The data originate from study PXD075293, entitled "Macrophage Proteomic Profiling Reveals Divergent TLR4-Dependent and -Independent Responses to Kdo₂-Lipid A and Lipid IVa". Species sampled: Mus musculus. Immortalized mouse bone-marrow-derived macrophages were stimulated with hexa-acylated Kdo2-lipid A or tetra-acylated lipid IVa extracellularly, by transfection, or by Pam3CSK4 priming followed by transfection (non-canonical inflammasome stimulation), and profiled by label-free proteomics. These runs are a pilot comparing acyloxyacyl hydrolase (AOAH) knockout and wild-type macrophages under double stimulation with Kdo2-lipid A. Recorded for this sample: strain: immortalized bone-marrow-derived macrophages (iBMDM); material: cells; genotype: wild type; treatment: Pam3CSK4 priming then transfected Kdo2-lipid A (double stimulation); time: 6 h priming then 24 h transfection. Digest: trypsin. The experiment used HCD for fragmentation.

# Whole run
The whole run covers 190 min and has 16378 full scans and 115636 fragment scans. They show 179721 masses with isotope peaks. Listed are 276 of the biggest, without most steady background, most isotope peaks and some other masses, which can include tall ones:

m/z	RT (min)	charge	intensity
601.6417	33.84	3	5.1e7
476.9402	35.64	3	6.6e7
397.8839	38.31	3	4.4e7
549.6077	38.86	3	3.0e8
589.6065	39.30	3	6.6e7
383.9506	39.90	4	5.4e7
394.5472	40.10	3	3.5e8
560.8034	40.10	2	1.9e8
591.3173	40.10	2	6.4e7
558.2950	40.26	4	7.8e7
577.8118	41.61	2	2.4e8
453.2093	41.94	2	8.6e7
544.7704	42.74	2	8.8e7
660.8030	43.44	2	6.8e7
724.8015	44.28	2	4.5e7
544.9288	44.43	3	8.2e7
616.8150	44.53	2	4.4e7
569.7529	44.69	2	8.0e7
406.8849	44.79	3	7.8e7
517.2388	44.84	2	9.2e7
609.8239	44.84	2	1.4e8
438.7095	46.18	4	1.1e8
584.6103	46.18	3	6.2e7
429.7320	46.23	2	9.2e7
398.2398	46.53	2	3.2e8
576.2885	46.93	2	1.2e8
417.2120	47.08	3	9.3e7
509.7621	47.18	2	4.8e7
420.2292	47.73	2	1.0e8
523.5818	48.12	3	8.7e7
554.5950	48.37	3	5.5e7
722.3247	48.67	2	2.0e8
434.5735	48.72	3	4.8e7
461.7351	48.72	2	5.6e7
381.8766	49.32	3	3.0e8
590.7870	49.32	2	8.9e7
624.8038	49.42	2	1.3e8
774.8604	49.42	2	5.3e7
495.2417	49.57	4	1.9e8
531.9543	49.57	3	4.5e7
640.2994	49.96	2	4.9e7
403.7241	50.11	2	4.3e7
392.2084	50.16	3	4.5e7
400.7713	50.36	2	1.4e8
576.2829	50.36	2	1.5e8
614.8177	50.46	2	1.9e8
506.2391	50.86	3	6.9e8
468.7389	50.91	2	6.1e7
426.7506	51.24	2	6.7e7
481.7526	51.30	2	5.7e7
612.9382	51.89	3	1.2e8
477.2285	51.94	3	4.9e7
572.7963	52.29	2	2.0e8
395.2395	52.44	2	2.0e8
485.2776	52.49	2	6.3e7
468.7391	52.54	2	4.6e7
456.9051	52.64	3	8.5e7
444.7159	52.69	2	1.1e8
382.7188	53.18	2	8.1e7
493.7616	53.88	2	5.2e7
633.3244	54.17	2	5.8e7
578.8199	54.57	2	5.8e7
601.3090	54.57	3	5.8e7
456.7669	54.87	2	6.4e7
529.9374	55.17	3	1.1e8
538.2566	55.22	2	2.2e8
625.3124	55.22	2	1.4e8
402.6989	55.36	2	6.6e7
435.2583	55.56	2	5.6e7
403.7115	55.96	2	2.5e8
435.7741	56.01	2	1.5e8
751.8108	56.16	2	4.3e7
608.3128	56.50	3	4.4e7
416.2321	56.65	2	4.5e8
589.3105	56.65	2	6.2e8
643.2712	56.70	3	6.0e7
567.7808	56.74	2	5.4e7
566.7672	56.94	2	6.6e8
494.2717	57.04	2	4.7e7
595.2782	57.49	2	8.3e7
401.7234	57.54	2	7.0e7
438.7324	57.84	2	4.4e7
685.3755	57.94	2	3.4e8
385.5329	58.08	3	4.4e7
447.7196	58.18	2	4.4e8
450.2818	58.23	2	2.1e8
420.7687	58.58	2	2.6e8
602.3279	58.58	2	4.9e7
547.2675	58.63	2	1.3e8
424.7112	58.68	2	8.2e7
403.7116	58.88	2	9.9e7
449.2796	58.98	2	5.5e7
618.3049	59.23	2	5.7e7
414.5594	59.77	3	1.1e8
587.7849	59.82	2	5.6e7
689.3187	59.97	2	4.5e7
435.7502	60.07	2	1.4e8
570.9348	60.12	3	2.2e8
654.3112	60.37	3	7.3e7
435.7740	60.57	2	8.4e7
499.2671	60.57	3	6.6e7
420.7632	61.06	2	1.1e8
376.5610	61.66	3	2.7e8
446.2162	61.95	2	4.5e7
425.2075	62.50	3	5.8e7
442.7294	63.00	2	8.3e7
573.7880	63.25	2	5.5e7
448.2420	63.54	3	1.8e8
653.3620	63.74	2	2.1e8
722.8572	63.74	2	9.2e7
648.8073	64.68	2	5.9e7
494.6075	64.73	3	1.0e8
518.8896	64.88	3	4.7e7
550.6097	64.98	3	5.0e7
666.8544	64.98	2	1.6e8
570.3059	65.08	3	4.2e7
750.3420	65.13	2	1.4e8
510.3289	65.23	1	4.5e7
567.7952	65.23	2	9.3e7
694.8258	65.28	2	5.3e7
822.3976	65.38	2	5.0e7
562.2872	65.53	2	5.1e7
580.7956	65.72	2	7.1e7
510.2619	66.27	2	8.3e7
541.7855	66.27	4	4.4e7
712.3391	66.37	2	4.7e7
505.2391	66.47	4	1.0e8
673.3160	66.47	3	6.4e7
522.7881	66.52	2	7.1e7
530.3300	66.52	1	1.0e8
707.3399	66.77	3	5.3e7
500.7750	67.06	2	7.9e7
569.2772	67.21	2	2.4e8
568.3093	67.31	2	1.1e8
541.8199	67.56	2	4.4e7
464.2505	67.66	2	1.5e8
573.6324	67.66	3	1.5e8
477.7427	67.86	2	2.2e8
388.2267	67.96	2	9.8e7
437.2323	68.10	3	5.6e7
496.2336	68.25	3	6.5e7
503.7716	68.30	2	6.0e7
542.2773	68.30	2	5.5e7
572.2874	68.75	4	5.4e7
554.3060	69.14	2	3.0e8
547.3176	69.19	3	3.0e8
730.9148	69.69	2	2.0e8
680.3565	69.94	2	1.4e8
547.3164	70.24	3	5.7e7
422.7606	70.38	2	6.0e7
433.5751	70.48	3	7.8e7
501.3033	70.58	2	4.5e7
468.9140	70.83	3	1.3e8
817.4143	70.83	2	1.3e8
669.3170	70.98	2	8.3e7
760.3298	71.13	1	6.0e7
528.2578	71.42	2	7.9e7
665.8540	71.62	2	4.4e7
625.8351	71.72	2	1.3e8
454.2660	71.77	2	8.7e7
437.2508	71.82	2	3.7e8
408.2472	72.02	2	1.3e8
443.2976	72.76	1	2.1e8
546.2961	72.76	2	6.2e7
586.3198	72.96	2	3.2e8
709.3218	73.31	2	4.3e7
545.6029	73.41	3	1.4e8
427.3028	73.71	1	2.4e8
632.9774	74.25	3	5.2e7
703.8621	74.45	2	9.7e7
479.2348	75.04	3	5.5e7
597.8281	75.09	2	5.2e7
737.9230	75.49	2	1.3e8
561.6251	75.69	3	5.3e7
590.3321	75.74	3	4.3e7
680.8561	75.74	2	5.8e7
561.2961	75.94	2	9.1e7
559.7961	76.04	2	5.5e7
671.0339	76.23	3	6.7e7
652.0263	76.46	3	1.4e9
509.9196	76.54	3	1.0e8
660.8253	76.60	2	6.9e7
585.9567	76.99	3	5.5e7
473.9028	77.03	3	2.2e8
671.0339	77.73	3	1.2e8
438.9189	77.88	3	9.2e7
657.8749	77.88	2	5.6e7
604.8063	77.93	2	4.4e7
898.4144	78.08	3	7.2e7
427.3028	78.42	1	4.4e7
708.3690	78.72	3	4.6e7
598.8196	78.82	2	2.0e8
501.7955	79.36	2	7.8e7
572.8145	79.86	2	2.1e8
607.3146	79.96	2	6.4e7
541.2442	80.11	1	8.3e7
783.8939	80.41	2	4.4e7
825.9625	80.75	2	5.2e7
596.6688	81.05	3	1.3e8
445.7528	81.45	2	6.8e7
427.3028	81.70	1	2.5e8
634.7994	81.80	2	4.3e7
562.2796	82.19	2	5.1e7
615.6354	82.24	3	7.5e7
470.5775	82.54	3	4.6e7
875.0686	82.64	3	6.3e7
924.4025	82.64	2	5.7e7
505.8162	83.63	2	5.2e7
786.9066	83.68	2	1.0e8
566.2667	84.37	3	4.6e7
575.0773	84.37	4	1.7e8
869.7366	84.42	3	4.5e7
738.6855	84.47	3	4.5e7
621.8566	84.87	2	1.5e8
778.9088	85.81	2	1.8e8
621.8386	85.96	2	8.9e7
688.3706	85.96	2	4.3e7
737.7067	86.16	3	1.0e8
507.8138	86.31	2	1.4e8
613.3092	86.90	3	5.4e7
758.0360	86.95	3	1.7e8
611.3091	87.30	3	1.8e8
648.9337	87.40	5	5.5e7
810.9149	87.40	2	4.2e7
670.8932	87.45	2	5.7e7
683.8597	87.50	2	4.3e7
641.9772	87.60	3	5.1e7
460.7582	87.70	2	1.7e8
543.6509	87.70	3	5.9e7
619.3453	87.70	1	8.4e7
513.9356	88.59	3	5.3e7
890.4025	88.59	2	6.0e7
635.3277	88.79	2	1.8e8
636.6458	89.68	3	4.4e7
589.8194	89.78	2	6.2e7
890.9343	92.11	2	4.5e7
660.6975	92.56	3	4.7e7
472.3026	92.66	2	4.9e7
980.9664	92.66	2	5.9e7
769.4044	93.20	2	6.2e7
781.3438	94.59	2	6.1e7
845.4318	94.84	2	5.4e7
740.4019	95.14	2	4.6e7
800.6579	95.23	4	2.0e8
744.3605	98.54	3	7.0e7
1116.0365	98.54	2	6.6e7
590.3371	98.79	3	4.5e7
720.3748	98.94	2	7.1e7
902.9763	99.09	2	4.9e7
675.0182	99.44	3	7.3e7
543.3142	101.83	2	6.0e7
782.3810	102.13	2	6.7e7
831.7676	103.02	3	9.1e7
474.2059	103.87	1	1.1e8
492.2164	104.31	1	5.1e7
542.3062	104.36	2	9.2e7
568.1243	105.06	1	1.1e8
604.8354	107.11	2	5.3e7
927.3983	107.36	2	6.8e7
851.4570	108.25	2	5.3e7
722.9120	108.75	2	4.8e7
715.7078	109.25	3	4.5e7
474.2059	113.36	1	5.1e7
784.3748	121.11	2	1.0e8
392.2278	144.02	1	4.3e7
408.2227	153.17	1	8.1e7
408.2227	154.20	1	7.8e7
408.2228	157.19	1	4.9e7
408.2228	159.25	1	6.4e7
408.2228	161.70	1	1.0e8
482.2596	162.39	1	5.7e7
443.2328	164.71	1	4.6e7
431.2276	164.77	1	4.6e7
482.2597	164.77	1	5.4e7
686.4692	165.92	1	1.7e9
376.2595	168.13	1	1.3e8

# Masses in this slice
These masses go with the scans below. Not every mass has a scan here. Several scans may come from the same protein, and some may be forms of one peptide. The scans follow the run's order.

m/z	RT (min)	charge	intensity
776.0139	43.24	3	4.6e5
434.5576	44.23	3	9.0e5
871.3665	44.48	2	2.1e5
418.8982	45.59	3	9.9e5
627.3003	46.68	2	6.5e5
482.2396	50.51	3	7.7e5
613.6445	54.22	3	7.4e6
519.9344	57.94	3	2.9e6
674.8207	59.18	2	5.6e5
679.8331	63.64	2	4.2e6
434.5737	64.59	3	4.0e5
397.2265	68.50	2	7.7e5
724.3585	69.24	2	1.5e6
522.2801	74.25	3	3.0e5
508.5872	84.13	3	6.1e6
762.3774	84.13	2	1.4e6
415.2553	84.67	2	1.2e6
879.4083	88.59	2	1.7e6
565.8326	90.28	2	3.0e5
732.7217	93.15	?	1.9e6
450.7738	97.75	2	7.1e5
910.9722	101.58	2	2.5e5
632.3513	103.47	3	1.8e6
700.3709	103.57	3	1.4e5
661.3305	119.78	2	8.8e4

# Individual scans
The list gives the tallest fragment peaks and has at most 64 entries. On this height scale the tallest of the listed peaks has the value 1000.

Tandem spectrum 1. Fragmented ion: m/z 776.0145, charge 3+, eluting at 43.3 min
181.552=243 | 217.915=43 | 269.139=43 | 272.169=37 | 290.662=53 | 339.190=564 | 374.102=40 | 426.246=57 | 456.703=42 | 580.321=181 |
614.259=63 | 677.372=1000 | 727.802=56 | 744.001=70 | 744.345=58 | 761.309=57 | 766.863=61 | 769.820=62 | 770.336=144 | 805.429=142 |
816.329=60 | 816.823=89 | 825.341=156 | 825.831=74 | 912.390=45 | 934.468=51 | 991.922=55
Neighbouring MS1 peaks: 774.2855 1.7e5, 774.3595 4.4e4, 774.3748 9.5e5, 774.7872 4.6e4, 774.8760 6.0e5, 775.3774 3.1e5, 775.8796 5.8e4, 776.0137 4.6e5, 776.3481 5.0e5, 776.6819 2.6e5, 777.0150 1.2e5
Peak labels: 272.169: y2 +PR; 426.246: y4 +PG; 580.321: y6 +PG; 290.662: y6(2+); 677.372: y7 +P; 339.190: y7(2+); 805.429: y8 +Q; 934.468: y9 +E; 991.922: y19(2+); 761.309: b14(2+); 825.341: b15(2+) +Q; 456.703: b9-H2O(2+); 614.259: b12-H2O(2+); 816.329: b15-H2O(2+); 816.823: b15-NH3(2+); 770.336: prec-NH3(3+)
Possible peptides:
#1 QSKPEDSASAEDM[Oxidation]EQPPGPGPR [0.90]
From: Gem-associated protein 5 (Gemin5, Q8BX17)

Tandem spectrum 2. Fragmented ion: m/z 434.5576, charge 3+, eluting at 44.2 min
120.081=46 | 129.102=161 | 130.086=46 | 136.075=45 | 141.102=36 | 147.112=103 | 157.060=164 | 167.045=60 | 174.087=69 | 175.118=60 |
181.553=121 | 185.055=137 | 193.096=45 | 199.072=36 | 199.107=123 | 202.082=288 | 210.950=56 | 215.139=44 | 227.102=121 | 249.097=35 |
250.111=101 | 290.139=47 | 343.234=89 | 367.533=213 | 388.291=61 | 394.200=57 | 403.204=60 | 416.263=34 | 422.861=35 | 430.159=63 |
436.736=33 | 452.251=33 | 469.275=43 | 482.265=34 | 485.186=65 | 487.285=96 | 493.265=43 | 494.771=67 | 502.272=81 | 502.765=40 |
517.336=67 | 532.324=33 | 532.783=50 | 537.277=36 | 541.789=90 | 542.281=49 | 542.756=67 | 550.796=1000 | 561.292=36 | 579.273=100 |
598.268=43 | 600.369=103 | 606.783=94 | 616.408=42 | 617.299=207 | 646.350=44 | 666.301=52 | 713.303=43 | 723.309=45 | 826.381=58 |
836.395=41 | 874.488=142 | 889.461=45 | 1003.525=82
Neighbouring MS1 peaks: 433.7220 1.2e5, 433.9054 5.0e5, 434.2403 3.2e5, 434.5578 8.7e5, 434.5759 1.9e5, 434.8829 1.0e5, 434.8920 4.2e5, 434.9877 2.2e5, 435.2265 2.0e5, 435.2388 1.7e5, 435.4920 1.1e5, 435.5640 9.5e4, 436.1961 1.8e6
Peak labels: 147.112: y1 +K; 388.291: y3 +LK; 517.336: y4 +E; 616.408: y5 +V; 874.488: y7 +EE; 1003.525: y8 +E; 502.272: y8(2+); 550.796: y9(2+) +P; 367.533: y9(3+); 202.082: b2 +SN; 129.102: y1-H2O; 130.086: y1-NH3; 493.265: y8-H2O(2+); 541.789: y9-H2O(2+); 542.281: y9-NH3(2+); 185.055: b2-NH3; 174.087: a2; 199.107: int PE-CO; 227.102: int PE; 485.186: int PEEE; 713.303: int PEEEVE
Possible peptides:
#1 SNPEEEVELKK [0.99]
From: BAG family molecular chaperone regulator 1 (Bag1, Q60739)

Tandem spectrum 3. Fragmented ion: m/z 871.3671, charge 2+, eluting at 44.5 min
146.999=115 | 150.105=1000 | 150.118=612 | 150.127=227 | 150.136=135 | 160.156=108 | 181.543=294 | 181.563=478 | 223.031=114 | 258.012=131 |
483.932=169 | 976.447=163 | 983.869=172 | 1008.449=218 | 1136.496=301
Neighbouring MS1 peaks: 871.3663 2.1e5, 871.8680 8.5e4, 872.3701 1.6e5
Peak labels: 1008.449: y8; 1136.496: y9 +Q
Possible peptides:
#1 TEEM[Oxidation]VQTEEM[Oxidation]ETPR [0.60]
From: BAG family molecular chaperone regulator 1 (Bag1, Q60739), if the peptide is right

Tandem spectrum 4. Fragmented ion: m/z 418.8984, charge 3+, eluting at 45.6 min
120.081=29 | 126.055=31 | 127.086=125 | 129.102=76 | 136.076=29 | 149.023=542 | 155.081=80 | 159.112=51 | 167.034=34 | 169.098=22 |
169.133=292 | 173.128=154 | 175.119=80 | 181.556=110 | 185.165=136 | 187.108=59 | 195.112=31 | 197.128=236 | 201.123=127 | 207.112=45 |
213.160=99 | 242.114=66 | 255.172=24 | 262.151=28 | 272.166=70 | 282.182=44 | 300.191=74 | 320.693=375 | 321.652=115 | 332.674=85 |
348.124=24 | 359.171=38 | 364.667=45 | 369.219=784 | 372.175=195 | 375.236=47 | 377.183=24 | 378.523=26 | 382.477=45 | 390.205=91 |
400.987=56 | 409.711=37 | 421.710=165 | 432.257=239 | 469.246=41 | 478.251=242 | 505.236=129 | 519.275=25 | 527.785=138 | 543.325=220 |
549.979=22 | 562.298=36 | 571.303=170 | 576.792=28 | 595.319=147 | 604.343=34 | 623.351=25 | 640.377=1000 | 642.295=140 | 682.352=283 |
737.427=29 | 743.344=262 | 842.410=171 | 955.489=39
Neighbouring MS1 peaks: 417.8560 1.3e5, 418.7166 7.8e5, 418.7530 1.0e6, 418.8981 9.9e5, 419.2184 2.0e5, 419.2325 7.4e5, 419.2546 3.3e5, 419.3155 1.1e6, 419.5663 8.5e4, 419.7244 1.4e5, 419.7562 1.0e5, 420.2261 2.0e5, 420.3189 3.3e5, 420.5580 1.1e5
Peak labels: 175.119: y1 +R; 505.236: y4 +SNE; 642.295: y5 +H; 321.652: y5(2+); 743.344: y6 +T; 372.175: y6(2+); 842.410: y7 +V; 421.710: y7(2+); 955.489: y8 +I; 478.251: y8(2+); 527.785: y9(2+) +V; 571.303: y10(2+) +S; 201.123: b2 +LS; 300.191: b3 +V; 469.246: y8-H2O(2+); 519.275: y9-NH3(2+); 562.298: y10-H2O(2+); 282.182: b3-H2O; 173.128: a2
Possible peptides:
#1 LSVIVTHSNER [0.99]
From: BAG family molecular chaperone regulator 1 (Bag1, Q60739)

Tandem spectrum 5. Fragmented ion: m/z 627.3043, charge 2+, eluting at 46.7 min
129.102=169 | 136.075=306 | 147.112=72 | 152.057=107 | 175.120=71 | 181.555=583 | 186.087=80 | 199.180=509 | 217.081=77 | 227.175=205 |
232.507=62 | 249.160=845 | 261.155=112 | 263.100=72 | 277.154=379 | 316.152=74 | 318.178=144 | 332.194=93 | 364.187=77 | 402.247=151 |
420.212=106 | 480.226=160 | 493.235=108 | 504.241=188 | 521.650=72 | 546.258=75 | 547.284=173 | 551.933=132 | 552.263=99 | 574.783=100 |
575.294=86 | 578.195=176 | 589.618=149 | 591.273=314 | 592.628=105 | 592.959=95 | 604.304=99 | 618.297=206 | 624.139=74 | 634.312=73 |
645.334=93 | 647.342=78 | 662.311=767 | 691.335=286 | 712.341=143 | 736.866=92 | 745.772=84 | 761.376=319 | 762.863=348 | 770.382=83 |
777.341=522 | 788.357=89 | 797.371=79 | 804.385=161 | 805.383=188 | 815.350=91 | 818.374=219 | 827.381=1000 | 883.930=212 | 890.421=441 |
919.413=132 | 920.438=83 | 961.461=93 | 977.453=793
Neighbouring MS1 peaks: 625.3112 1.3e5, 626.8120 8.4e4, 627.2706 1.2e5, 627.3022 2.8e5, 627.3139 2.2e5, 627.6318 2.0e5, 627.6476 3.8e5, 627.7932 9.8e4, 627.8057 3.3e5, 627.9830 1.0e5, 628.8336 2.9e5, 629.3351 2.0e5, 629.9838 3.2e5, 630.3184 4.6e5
Peak labels: 147.112: y1 +K; 261.155: y2 +N; 504.241: y4 +GE[Carbamidomethyl]; 591.273: y5 +S; 662.311: y6 +A; 761.376: y7 +V; 890.421: y8 +E; 977.453: y9 +S; 277.154: b2 +YL; 364.187: b3 +S; 129.102: y1-H2O; 480.226: y9-H2O(2+); 249.160: a2; 618.297: prec-H2O(2+); 316.152: int SEV; 136.075: imm. Y
Possible peptides:
#1 YLSEVASGE[Carbamidomethyl]NK [0.70]
From: 14-3-3 protein beta/alpha (Ywhab, Q9CQV8), if the peptide is right

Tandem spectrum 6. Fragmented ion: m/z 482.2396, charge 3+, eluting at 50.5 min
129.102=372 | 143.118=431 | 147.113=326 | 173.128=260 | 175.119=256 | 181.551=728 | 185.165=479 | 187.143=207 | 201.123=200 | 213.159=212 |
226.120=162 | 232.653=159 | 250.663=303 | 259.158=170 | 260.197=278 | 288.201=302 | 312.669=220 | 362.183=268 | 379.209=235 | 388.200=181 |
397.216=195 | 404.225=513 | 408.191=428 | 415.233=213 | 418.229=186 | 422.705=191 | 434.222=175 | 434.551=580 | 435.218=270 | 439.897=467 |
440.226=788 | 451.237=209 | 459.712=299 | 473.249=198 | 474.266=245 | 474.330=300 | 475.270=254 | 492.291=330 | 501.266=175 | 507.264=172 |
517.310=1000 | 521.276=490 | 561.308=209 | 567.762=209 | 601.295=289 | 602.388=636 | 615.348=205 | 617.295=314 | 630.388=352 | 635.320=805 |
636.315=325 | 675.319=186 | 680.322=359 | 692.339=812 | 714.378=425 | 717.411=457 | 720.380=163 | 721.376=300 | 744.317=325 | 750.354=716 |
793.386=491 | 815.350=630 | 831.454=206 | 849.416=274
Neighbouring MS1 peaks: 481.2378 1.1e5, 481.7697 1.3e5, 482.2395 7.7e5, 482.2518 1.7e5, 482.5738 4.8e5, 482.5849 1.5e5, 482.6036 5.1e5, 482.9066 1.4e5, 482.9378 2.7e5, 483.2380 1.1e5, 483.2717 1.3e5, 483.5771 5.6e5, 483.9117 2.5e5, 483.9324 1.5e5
Peak labels: 147.113: y1 +K; 408.191: y3 +C[Carbamidomethyl]T; 521.276: y4 +L; 635.320: y5 +N; 692.339: y6 +G; 793.386: y7 +T; 379.209: b3 +QHI; 492.291: b4 +L; 129.102: y1-H2O; 675.319: y6-NH3; 362.183: b3-NH3; 475.270: b4-NH3
Possible peptides:
#1 QHILC[Carbamidomethyl]TGNLC[Carbamidomethyl]TK [0.99]
From: Vacuolar protein sorting-associated protein 29 (Vps29, Q9QZ88)

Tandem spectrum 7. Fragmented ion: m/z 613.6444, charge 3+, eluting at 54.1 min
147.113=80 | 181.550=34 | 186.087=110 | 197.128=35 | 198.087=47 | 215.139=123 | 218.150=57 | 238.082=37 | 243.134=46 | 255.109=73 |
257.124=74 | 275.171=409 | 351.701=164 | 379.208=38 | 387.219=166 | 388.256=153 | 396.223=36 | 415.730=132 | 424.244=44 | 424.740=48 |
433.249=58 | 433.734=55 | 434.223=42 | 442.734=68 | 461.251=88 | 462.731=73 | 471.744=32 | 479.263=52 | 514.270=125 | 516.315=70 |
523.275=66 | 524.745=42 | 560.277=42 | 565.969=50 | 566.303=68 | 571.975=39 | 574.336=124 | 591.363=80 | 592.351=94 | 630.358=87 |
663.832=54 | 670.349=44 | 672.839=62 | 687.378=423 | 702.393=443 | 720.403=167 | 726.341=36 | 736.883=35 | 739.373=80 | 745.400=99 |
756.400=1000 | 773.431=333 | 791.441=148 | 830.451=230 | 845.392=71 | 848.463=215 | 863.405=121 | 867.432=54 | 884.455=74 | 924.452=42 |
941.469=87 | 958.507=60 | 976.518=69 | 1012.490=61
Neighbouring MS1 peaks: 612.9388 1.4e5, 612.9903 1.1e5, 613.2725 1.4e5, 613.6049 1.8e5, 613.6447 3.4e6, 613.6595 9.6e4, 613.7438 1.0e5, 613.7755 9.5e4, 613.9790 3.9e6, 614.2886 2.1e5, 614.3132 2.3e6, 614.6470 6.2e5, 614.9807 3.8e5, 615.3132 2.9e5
Peak labels: none made
Possible peptides: unidentified

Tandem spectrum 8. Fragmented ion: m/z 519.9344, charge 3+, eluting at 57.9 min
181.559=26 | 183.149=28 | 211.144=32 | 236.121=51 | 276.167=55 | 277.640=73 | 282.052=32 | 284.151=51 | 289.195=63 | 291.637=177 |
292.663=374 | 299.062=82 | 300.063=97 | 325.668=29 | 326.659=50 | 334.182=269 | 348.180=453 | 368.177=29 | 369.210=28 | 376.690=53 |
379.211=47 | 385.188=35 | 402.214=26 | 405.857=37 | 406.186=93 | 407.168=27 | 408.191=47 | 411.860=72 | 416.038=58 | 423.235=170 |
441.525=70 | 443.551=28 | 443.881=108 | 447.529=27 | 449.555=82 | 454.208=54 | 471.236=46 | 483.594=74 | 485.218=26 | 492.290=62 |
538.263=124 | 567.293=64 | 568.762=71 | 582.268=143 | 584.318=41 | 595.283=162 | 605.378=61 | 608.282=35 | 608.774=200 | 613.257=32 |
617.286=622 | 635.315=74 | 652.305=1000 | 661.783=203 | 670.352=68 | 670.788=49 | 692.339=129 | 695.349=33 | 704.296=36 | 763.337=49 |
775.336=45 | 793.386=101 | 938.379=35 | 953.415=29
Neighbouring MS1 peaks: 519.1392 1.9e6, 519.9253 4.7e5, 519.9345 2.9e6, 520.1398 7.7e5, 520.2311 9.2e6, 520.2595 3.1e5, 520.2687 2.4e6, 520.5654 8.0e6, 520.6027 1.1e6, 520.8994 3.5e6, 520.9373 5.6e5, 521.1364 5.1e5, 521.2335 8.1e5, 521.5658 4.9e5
Relative to scan 6, the neutral mass is about 113.08 Da heavier. Recurring here: that scan's y3, y5, y6 and y7. Shifted by that mass: scan 6's b3 to 492.290 (b4 here), b4 to 605.378 (b5 here).
Peak labels: 408.191: y3 +C[Carbamidomethyl]TK; 635.315: y5 +NL; 692.339: y6 +G; 793.386: y7 +T; 953.415: y8 +C[Carbamidomethyl]; 379.211: b3 +IQH; 492.290: b4 +I; 605.378: b5 +L; 567.293: b10-NH3(2+)
Possible peptides:
#1 IQHILC[Carbamidomethyl]TGNLC[Carbamidomethyl]TK [0.90]
From: Vacuolar protein sorting-associated protein 29 (Vps29, Q9QZ88)

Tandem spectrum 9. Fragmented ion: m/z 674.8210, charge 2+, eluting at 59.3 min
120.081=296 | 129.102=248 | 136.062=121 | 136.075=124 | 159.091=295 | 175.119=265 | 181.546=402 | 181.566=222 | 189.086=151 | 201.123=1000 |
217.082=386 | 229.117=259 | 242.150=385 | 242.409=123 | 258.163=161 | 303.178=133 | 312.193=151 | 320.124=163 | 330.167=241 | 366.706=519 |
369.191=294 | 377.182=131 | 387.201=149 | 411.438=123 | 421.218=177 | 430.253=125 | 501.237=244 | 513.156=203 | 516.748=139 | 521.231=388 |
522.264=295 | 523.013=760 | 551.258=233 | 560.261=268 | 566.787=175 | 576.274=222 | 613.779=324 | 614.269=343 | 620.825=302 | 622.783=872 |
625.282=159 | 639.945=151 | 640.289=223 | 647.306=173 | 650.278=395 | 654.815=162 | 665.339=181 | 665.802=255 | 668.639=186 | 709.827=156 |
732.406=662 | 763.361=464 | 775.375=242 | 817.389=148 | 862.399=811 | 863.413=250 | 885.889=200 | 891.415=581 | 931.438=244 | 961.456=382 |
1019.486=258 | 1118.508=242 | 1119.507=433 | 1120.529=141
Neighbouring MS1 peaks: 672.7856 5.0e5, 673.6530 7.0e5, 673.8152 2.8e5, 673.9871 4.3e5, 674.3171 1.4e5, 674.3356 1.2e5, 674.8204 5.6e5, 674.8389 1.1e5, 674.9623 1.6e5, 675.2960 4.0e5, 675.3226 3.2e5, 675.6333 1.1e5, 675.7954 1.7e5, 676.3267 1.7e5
Peak labels: 175.119: y1 +R; 377.182: y3 +SD; 521.231: y5 +GS; 650.278: y6 +E; 763.361: y7 +L; 891.415: y8 +Q; 1019.486: y9 +Q; 566.787: y10(2+) +L; 217.082: b2 +SE; 330.167: b3 +L; 501.237: y9-H2O(2+); 622.783: y11-NH3(2+); 189.086: a2
Possible peptides:
#1 SELQQLEGSSDR [0.99]
From: DNA repair protein RAD50 (Rad50, P70388)

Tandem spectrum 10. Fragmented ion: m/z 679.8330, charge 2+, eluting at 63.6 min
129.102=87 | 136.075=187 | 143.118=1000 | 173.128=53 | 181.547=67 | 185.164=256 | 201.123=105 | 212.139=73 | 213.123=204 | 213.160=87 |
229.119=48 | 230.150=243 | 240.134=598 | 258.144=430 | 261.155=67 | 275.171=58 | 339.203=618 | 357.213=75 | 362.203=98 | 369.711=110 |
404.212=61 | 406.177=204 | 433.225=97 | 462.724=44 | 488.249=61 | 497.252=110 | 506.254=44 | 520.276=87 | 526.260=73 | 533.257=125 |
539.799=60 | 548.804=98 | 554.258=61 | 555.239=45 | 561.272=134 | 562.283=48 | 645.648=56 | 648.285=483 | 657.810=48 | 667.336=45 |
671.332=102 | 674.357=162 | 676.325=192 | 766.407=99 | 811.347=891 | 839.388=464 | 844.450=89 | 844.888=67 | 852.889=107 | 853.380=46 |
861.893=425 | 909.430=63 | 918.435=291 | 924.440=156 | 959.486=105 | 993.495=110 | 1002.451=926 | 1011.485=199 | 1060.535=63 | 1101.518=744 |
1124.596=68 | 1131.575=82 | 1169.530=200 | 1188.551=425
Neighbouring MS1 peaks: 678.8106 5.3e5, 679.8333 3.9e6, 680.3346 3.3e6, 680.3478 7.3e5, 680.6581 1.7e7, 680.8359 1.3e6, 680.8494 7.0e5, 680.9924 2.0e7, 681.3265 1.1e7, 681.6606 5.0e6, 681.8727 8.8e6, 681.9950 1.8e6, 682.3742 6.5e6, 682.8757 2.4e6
Peak labels: 261.155: y3 +GGK; 362.203: y4 +T; 562.283: y6 +EA; 676.325: y7 +N; 839.388: y8 +Y; 1002.451: y9 +Y; 1101.518: y10 +V; 1188.551: y11 +S; 258.144: b2 +[Carbamidomethyl]-IS; 357.213: b3 +V; 520.276: b4 +Y; 129.102: y1-H2O; 240.134: b2-H2O; 339.203: b3-H2O; 143.118: a1; 230.150: a2; 136.075: imm. Y
Possible peptides:
#1 [Carbamidomethyl]-ISVYYNEATGGK [0.75]
From: Tubulin beta-5 chain (Tubb5, P99024), if the peptide is right

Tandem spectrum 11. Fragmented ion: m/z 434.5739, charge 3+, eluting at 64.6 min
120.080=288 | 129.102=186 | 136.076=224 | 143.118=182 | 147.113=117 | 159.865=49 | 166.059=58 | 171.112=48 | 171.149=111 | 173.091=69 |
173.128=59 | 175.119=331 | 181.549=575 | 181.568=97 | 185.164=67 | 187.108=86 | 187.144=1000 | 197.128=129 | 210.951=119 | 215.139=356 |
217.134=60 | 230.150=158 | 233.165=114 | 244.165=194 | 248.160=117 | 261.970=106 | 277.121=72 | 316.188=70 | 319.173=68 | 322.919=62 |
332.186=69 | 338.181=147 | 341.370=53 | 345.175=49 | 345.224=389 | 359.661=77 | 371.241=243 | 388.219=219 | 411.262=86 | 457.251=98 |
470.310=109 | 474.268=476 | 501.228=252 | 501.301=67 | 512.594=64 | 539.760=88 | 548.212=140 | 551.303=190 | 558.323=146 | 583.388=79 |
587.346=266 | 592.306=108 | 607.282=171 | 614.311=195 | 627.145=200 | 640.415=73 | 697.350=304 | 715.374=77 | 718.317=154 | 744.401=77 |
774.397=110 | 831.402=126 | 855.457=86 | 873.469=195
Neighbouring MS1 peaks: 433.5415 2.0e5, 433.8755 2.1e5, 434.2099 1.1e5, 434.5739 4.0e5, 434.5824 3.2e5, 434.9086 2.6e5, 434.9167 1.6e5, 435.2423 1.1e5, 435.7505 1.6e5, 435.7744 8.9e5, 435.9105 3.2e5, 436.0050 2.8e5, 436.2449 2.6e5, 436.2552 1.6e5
Peak labels: 175.119: y1 +R; 371.241: y3 +PV; 470.310: y4 +V; 583.388: y5 +L; 640.415: y6 +G; 548.212: b4; 718.317: b6 +LG; 359.661: b6(2+); 831.402: b7 +L
Possible peptides:
#1 RDEM[Oxidation]LGLVPVR isolated at M+1 [0.80]
From: DNA repair protein RAD50 (Rad50, P70388), if the peptide is right

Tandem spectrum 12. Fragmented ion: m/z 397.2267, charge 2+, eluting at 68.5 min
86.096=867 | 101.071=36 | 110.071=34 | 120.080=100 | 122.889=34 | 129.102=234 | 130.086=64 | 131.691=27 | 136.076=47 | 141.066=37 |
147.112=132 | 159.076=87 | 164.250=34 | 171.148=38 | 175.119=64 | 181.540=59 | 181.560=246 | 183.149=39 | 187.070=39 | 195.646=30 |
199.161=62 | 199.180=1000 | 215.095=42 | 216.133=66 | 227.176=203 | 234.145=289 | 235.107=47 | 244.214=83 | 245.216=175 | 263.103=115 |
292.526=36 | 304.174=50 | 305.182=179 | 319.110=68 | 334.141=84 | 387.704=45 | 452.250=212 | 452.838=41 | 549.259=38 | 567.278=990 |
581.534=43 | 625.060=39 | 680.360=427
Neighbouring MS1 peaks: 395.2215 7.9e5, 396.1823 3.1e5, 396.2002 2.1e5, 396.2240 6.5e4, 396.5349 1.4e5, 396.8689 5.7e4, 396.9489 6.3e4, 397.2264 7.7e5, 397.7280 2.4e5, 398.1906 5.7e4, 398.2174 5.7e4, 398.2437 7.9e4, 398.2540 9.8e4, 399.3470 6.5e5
Peak labels: 147.112: y1 +K; 234.145: y2 +S; 305.182: y3 +A; 452.250: y4 +F; 567.278: y5 +D; 680.360: y6 +L; 227.176: b2 +LL; 129.102: y1-H2O; 130.086: y1-NH3; 216.133: y2-H2O; 199.180: a2; 141.066: int AS-H2O; 159.076: int AS; 235.107: int DF-CO; 263.103: int DF; 334.141: int DFA; 86.096: imm. L/I; 120.080: imm. F
Possible peptides:
#1 LLDFASK [0.99]
From: Long-chain-fatty-acid--CoA ligase 1 (Acsl1, P41216)

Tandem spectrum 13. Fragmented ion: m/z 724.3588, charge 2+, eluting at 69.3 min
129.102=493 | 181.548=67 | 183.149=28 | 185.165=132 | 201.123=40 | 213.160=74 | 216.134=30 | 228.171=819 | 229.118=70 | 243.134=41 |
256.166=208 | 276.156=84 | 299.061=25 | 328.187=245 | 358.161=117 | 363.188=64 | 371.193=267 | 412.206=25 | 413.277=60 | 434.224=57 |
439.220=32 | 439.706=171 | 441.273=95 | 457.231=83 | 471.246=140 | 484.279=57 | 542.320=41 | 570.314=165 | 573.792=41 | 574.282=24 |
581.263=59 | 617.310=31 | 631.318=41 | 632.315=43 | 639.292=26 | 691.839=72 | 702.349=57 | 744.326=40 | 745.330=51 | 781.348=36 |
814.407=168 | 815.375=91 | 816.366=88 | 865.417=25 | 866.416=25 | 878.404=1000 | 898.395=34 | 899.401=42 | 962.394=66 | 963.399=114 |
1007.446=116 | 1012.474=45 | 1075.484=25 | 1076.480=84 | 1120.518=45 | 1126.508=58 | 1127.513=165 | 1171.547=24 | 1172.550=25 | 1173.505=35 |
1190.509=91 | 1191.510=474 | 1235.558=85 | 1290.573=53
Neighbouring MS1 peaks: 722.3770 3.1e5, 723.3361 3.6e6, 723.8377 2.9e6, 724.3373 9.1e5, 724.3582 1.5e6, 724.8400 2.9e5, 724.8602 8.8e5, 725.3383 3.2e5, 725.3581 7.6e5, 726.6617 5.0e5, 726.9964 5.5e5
Peak labels: 781.348: y7; 878.404: y8 +P; 439.706: y8(2+); 1007.446: y9 +E; 1235.558: y11 +DL; 213.160: b2 +LV; 328.187: b3 +D; 441.273: b4 +L; 570.314: b5 +E; 814.407: y8-CH4SO; 185.165: a2; 413.277: a4; 542.320: a5; 358.161: int DLE; 457.231: int VDLE
Possible peptides:
#1 LVDLEPGTM[Oxidation]DSVR [0.70]
From: Tubulin beta-5 chain (Tubb5, P99024) (or a close relative), if the peptide is right

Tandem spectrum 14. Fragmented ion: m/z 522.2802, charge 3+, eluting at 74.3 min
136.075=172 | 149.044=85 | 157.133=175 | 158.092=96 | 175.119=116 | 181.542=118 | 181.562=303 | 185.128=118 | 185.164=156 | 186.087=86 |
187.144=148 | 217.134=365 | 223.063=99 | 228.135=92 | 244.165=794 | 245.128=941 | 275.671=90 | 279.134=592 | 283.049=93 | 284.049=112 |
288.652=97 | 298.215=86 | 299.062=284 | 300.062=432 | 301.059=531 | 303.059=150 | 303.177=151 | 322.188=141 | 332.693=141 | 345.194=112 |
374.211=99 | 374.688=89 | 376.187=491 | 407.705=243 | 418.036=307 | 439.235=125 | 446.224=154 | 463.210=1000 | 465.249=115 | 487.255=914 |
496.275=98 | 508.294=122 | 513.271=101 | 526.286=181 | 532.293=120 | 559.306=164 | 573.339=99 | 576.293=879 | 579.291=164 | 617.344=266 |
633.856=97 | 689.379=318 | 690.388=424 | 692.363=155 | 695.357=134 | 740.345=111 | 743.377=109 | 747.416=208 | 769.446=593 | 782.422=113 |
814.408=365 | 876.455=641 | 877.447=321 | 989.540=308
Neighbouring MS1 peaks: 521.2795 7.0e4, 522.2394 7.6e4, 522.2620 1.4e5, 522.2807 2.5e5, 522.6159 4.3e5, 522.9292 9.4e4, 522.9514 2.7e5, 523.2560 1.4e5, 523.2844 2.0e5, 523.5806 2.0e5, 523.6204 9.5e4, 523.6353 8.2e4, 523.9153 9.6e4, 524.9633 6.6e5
Peak labels: 175.119: y1 +R; 303.177: y2 +Q; 463.210: y3 +C[Carbamidomethyl]; 576.293: y4 +L; 288.652: y4(2+); 689.379: y5 +L; 345.194: y5(2+); 185.128: b2 +LA; 322.188: b3 +H; 690.388: b7; 747.416: b8 +G; 374.211: b8(2+); 876.455: b9 +E; 989.540: b10 +L; 158.092: y1-NH3; 157.133: a2
Possible peptides:
#1 LAHPSLAGELLC[Carbamidomethyl]QR [0.99]
From: Epididymis-specific alpha-mannosidase (Man2b2, O54782)

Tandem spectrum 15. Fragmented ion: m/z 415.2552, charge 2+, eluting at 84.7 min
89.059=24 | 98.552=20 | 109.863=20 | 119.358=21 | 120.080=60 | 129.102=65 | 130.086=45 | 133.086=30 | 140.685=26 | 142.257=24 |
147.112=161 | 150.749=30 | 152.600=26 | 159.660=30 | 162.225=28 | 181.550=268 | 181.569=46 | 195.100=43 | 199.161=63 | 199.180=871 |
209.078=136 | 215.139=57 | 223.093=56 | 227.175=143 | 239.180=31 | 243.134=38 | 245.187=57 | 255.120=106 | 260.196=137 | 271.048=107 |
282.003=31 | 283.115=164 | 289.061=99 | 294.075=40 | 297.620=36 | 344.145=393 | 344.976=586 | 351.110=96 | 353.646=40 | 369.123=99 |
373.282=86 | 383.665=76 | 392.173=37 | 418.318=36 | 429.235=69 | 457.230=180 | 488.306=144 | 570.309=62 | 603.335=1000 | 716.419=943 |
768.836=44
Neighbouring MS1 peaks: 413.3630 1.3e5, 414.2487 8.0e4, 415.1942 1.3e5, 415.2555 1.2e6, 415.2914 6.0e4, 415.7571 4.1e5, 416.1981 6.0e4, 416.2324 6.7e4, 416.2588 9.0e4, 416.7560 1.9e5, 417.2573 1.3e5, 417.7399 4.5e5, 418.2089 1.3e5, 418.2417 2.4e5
Peak labels: 147.112: y1 +K; 260.196: y2 +L; 373.282: y3 +L; 488.306: y4 +D; 603.335: y5 +D; 716.419: y6 +L; 227.175: b2 +IL; 457.230: b4 +DD; 570.309: b5 +L; 129.102: y1-H2O; 130.086: y1-NH3; 199.180: a2; 429.235: a4; 344.145: int LDD
Possible peptides:
#1 ILDDLLK [0.99]
From: Long-chain-fatty-acid--CoA ligase 1 (Acsl1, P41216)

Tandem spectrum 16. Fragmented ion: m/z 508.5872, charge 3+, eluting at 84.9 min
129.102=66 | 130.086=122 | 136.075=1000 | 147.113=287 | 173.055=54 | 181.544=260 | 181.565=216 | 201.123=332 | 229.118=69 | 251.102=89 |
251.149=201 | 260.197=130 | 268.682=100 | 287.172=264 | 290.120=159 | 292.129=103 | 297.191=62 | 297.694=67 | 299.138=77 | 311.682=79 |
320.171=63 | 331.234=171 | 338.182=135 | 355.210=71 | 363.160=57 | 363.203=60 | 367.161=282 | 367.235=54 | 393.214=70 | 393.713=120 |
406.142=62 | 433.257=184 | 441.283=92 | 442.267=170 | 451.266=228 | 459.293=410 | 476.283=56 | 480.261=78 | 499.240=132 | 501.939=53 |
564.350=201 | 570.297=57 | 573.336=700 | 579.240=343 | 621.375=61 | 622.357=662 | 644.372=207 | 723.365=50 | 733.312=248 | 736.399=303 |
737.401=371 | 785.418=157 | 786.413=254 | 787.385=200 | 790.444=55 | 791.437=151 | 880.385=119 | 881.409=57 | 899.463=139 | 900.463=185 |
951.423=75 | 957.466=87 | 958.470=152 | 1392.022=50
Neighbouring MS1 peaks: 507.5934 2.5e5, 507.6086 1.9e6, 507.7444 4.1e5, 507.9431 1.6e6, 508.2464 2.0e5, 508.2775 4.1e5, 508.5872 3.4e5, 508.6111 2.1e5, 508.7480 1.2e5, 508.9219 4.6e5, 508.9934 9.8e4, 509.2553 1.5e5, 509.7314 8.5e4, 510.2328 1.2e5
Peak labels: 363.203: y3 +TSR; 476.283: y4 +L; 573.336: y5 +P; 287.172: y5(2+); 644.372: y6 +A; 791.437: y7 +F; 579.240: b4; 290.120: b4(2+); 733.312: b6 +PG; 367.161: b6(2+); 880.385: b7 +F; 951.423: b8 +A
Possible peptides:
#1 HFFM[Oxidation]PGFAPLTSR [0.95]
From: Tubulin beta-5 chain (Tubb5, P99024) (or a close relative)

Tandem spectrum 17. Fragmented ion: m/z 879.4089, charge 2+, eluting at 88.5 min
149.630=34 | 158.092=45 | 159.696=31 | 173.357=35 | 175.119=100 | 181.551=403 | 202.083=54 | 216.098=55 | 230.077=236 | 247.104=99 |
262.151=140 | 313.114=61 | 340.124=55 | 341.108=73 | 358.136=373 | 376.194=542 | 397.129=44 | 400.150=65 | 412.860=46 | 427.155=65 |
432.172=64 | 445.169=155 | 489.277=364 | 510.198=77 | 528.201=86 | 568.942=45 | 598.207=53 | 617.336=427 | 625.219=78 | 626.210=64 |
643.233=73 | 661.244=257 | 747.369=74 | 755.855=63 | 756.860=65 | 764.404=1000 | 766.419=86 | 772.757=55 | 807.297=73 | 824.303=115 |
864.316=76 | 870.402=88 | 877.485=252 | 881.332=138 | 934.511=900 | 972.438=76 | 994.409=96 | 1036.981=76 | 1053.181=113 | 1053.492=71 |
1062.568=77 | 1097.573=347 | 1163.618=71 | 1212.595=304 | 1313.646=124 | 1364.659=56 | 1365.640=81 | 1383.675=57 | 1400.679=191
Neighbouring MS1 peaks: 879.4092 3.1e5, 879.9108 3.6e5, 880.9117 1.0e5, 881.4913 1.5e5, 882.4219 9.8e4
Peak labels: 175.119: y1 +R; 262.151: y2 +S; 376.194: y3 +N; 489.277: y4 +I; 617.336: y5 +Q; 764.404: y6 +F; 877.485: y7 +I; 934.511: y8 +G; 1097.573: y9 +Y; 1212.595: y10 +D; 1313.646: y11 +T; 1400.679: y12 +S; 230.077: b2 +[Carbamidomethyl]-GD; 358.136: b3 +Q; 445.169: b4 +S; 661.244: b6 +TD; 824.303: b7 +Y; 881.332: b8 +G; 994.409: b9 +I; 158.092: y1-NH3; 340.124: b3-H2O; 341.108: b3-NH3; 427.155: b4-H2O; 528.201: b5-H2O; 643.233: b6-H2O; 202.083: a2; 870.402: prec-H2O(2+); 216.098: int QS; 432.172: int DQST
Possible peptides:
#1 [Carbamidomethyl]-GDQSTDYGIFQINSR [0.70]
From: Lysozyme C-2 (Lyz2, P08905), if the peptide is right

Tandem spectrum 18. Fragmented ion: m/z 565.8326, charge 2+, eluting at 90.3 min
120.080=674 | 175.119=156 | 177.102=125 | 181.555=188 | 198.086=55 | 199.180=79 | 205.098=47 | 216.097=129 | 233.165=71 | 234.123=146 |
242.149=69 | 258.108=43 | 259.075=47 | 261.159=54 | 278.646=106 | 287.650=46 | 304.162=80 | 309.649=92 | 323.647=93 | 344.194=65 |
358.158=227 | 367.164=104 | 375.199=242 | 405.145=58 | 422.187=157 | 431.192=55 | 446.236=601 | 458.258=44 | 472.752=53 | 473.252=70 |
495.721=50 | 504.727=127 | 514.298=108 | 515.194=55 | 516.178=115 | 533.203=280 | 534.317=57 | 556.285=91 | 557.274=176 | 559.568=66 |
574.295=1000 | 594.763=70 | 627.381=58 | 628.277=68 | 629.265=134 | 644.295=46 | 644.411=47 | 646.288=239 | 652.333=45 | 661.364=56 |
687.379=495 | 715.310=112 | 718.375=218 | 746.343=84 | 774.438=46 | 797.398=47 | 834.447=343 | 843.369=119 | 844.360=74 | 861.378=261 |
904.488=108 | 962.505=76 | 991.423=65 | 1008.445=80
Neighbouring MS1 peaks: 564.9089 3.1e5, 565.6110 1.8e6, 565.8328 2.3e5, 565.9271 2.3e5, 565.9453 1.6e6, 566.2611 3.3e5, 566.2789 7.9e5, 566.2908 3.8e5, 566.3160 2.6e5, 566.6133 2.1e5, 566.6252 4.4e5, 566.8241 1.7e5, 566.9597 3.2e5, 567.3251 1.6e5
Peak labels: 175.119: y1 +R; 304.162: y2 +E; 514.298: y4 +PL; 627.381: y5 +L; 904.488: y7 +NY; 199.180: a2
Possible peptides:
#1 LLNYLPLER [0.80]
From: TBC1 domain family member 13 (Tbc1d13, Q8R3D1), if the peptide is right

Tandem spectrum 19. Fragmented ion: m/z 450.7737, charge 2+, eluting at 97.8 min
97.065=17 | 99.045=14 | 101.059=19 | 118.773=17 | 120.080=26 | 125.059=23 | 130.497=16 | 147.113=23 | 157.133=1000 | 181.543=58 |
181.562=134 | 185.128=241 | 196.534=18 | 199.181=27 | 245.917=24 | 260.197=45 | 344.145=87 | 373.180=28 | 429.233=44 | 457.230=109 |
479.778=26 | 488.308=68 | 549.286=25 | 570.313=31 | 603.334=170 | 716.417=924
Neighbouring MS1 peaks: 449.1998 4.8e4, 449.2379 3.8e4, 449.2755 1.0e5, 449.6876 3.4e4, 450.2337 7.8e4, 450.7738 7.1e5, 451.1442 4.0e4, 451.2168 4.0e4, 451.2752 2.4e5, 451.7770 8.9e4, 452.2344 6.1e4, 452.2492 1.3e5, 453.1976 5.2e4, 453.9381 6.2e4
Against scan 15, the neutral mass is about 71.04 Da heavier. Recurring here: that scan's y1, y2, y4, y5 and y6.
Peak labels: 147.113: y1 +K; 260.197: y2 +L; 488.308: y4 +DL; 603.334: y5 +D; 716.417: y6 +L; 185.128: b2 +AI; 157.133: a2; 344.145: int LDD; 457.230: int ILDD
Possible peptides:
#1 AILDDLLK [0.98]
From: Long-chain-fatty-acid--CoA ligase 1 (Acsl1, P41216)

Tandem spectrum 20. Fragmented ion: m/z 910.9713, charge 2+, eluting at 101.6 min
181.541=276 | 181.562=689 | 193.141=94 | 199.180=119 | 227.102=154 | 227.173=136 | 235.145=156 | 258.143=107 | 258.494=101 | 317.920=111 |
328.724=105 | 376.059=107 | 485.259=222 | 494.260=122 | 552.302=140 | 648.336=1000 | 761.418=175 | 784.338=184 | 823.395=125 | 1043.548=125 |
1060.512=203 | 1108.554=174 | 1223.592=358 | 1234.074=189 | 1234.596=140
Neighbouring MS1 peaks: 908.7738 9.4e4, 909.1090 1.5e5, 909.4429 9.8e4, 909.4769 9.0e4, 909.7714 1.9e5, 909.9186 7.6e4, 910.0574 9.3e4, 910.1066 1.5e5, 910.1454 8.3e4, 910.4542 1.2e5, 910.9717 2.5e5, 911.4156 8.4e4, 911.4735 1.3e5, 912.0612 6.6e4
Peak labels: 648.336: y5; 761.418: y6 +L; 1108.554: y9 +TM[Oxidation]V; 1223.592: y10 +D; 227.173: b2 +IL; 485.259: b4 +EE; 1060.512: b9; 199.180: a2; 227.102: int PE
Possible peptides:
#1 ILEEIDTM[Oxidation]VLPEQFK [0.90]
From: BAG family molecular chaperone regulator 1 (Bag1, Q60739)

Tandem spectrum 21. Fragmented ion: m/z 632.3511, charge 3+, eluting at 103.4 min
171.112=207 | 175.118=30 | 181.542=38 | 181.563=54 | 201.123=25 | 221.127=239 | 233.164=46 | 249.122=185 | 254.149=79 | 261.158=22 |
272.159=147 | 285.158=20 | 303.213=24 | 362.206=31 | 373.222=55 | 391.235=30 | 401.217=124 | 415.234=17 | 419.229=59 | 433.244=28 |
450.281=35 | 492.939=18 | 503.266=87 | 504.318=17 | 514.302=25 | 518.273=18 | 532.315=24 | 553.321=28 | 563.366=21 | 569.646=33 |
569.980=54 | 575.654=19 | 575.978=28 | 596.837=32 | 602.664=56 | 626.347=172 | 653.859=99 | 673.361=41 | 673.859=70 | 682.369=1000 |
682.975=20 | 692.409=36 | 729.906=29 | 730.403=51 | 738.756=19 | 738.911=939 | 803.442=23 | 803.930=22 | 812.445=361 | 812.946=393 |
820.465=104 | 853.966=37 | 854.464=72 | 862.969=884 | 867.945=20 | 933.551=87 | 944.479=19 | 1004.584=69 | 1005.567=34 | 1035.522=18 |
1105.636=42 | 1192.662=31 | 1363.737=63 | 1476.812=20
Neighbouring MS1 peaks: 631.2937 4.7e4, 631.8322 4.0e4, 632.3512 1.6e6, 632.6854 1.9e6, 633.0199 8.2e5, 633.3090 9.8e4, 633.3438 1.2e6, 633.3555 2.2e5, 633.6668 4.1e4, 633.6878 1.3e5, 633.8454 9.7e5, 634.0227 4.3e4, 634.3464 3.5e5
Peak labels: 175.118: y1 +R; 303.213: y2 +K; 450.281: y3 +F; 563.366: y4 +L; 692.409: y5 +E; 820.465: y6 +Q; 933.551: y7 +I; 1004.584: y8 +A; 1105.636: y9 +T; 553.321: y9(2+); 1192.662: y10 +S; 596.837: y10(2+); 653.859: y11(2+) +N; 1363.737: y12 +G; 682.369: y12(2+); 1476.812: y13 +I; 738.911: y13(2+); 812.445: y14(2+) +F; 862.969: y15(2+) +T; 171.112: b2 +AV; 272.159: b3 +T; 419.229: b4 +F; 532.315: b5 +I; 803.442: y6-NH3; 673.361: y12-H2O(2+); 673.859: y12-NH3(2+); 729.906: y13-H2O(2+); 730.403: y13-NH3(2+); 803.930: y14-NH3(2+); 853.966: y15-H2O(2+); 854.464: y15-NH3(2+); 254.149: b3-H2O; 401.217: b4-H2O; 514.302: b5-H2O; 944.479: b10-H2O; 391.235: a4; 504.318: a5; 626.347: prec-H2O(3+); 201.123: int VT; 221.127: int TF-CO; 233.164: int FI-CO; 249.122: int TF; 261.158: int FI; 285.158: int IGN; 362.206: int TFI; 812.946: y14(2+) iso1
Possible peptides:
#1 AVTFIGNSTAIQELFKR [0.99]
From: Tubulin beta-5 chain (Tubb5, P99024)

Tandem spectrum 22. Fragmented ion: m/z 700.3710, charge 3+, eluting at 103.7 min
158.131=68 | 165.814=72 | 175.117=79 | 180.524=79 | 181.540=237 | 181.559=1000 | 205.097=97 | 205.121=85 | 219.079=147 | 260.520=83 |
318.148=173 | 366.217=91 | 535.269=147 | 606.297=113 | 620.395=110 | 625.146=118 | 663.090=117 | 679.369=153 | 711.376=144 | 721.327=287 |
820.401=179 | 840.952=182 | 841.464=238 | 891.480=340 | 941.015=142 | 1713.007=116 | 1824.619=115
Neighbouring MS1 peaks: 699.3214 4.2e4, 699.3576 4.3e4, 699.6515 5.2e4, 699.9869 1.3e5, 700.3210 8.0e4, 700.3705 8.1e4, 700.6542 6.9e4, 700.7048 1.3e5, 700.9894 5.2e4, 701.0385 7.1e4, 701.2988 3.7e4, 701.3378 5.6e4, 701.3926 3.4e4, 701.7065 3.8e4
Peak labels: 175.117: y1 +R; 840.952: y14(2+); 891.480: y15(2+) +T; 941.015: y16(2+) +V; 219.079: b2 +M[Oxidation]A; 318.148: b3 +V; 366.217: y5-H2O(2+)
Possible peptides:
#1 M[Oxidation]AVTFIGNSTAIQELFK[Carbamidomethyl]R [0.35]
From: Tubulin beta-5 chain (Tubb5, P99024), if the peptide is right

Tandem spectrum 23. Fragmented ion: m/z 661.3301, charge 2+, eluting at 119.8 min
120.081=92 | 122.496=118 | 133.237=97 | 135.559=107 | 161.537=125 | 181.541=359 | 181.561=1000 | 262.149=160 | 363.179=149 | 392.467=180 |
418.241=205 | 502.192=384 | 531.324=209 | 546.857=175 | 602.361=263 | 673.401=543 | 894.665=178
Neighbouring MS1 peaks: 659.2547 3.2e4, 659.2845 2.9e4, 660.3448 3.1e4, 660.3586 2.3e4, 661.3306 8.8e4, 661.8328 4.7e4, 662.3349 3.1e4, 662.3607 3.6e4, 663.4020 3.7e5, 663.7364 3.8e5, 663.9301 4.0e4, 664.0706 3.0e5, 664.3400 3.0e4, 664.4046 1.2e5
Peak labels: 262.149: y2 +SR; 418.241: y4 +GV; 531.324: y5 +L; 602.361: y6 +A; 673.401: y7 +A; 502.192: b5; 120.081: imm. F
Possible peptides:
#1 [Gln->pyro-Glu]-QAFDGFAALGVSR [0.99]
From: EH domain-binding protein 1-like protein 1 (Ehbp1l1, Q99MS7)

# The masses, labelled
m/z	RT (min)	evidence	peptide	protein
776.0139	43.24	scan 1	QSKPEDSASAEDM[Oxidation]EQPPGPGPR	Gemin5
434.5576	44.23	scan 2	SNPEEEVELKK	Bag1
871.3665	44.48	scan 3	TEEM[Oxidation]VQTEEM[Oxidation]ETPR (uncertain)	Bag1, if the peptide is right
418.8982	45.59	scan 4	LSVIVTHSNER	Bag1
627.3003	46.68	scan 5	YLSEVASGE[Carbamidomethyl]NK (uncertain)	Ywhab, if the peptide is right
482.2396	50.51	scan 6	QHILC[Carbamidomethyl]TGNLC[Carbamidomethyl]TK	Vps29
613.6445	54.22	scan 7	unlabelled	-
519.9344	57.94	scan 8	IQHILC[Carbamidomethyl]TGNLC[Carbamidomethyl]TK	Vps29
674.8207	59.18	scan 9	SELQQLEGSSDR	Rad50
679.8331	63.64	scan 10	[Carbamidomethyl]-ISVYYNEATGGK (uncertain)	Tubb5, if the peptide is right
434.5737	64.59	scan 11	RDEM[Oxidation]LGLVPVR isolated at M+1 (uncertain)	Rad50, if the peptide is right
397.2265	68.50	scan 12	LLDFASK	Acsl1
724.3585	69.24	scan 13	LVDLEPGTM[Oxidation]DSVR (uncertain)	Tubb5 (or a close relative), if the peptide is right
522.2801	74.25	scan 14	LAHPSLAGELLC[Carbamidomethyl]QR	Man2b2
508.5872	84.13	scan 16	HFFM[Oxidation]PGFAPLTSR	Tubb5 (or a close relative)
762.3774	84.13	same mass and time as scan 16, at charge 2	HFFM[Oxidation]PGFAPLTSR	Tubb5 (or a close relative)
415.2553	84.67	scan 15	ILDDLLK	Acsl1
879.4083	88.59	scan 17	[Carbamidomethyl]-GDQSTDYGIFQINSR (uncertain)	Lyz2, if the peptide is right
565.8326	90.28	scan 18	LLNYLPLER (uncertain)	Tbc1d13, if the peptide is right
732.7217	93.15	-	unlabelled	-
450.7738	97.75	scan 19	AILDDLLK	Acsl1
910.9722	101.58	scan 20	ILEEIDTM[Oxidation]VLPEQFK	Bag1
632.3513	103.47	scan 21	AVTFIGNSTAIQELFKR	Tubb5
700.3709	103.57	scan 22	M[Oxidation]AVTFIGNSTAIQELFK[Carbamidomethyl]R (only a guess)	Tubb5, if the peptide is right
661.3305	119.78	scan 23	[Gln->pyro-Glu]-QAFDGFAALGVSR	Ehbp1l1

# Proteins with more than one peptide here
- Scans 2, 4 and 20: 3 peptides of BAG family molecular chaperone regulator 1 (Bag1, Q60739). These scans cover residues 154-164, 232-242 and 298-312 of its 355 residues. Scan 3 may belong here too.
- Scans 6 and 8: 2 peptides of Vacuolar protein sorting-associated protein 29 (Vps29, Q9QZ88). These scans cover residues 31-43 of its 182 residues.
- Scans 12, 15 and 19: 3 peptides of Long-chain-fatty-acid--CoA ligase 1 (Acsl1, P41216). These scans cover residues 390-396 and 634-641 of its 699 residues.
- Scans 16 and 21: 2 peptides of Tubulin beta-5 chain (Tubb5, P99024). These scans cover residues 264-276 and 364-380 of its 444 residues. 1 of the peptides could also come from a close relative. Scans 10, 13 and 22 may belong here too.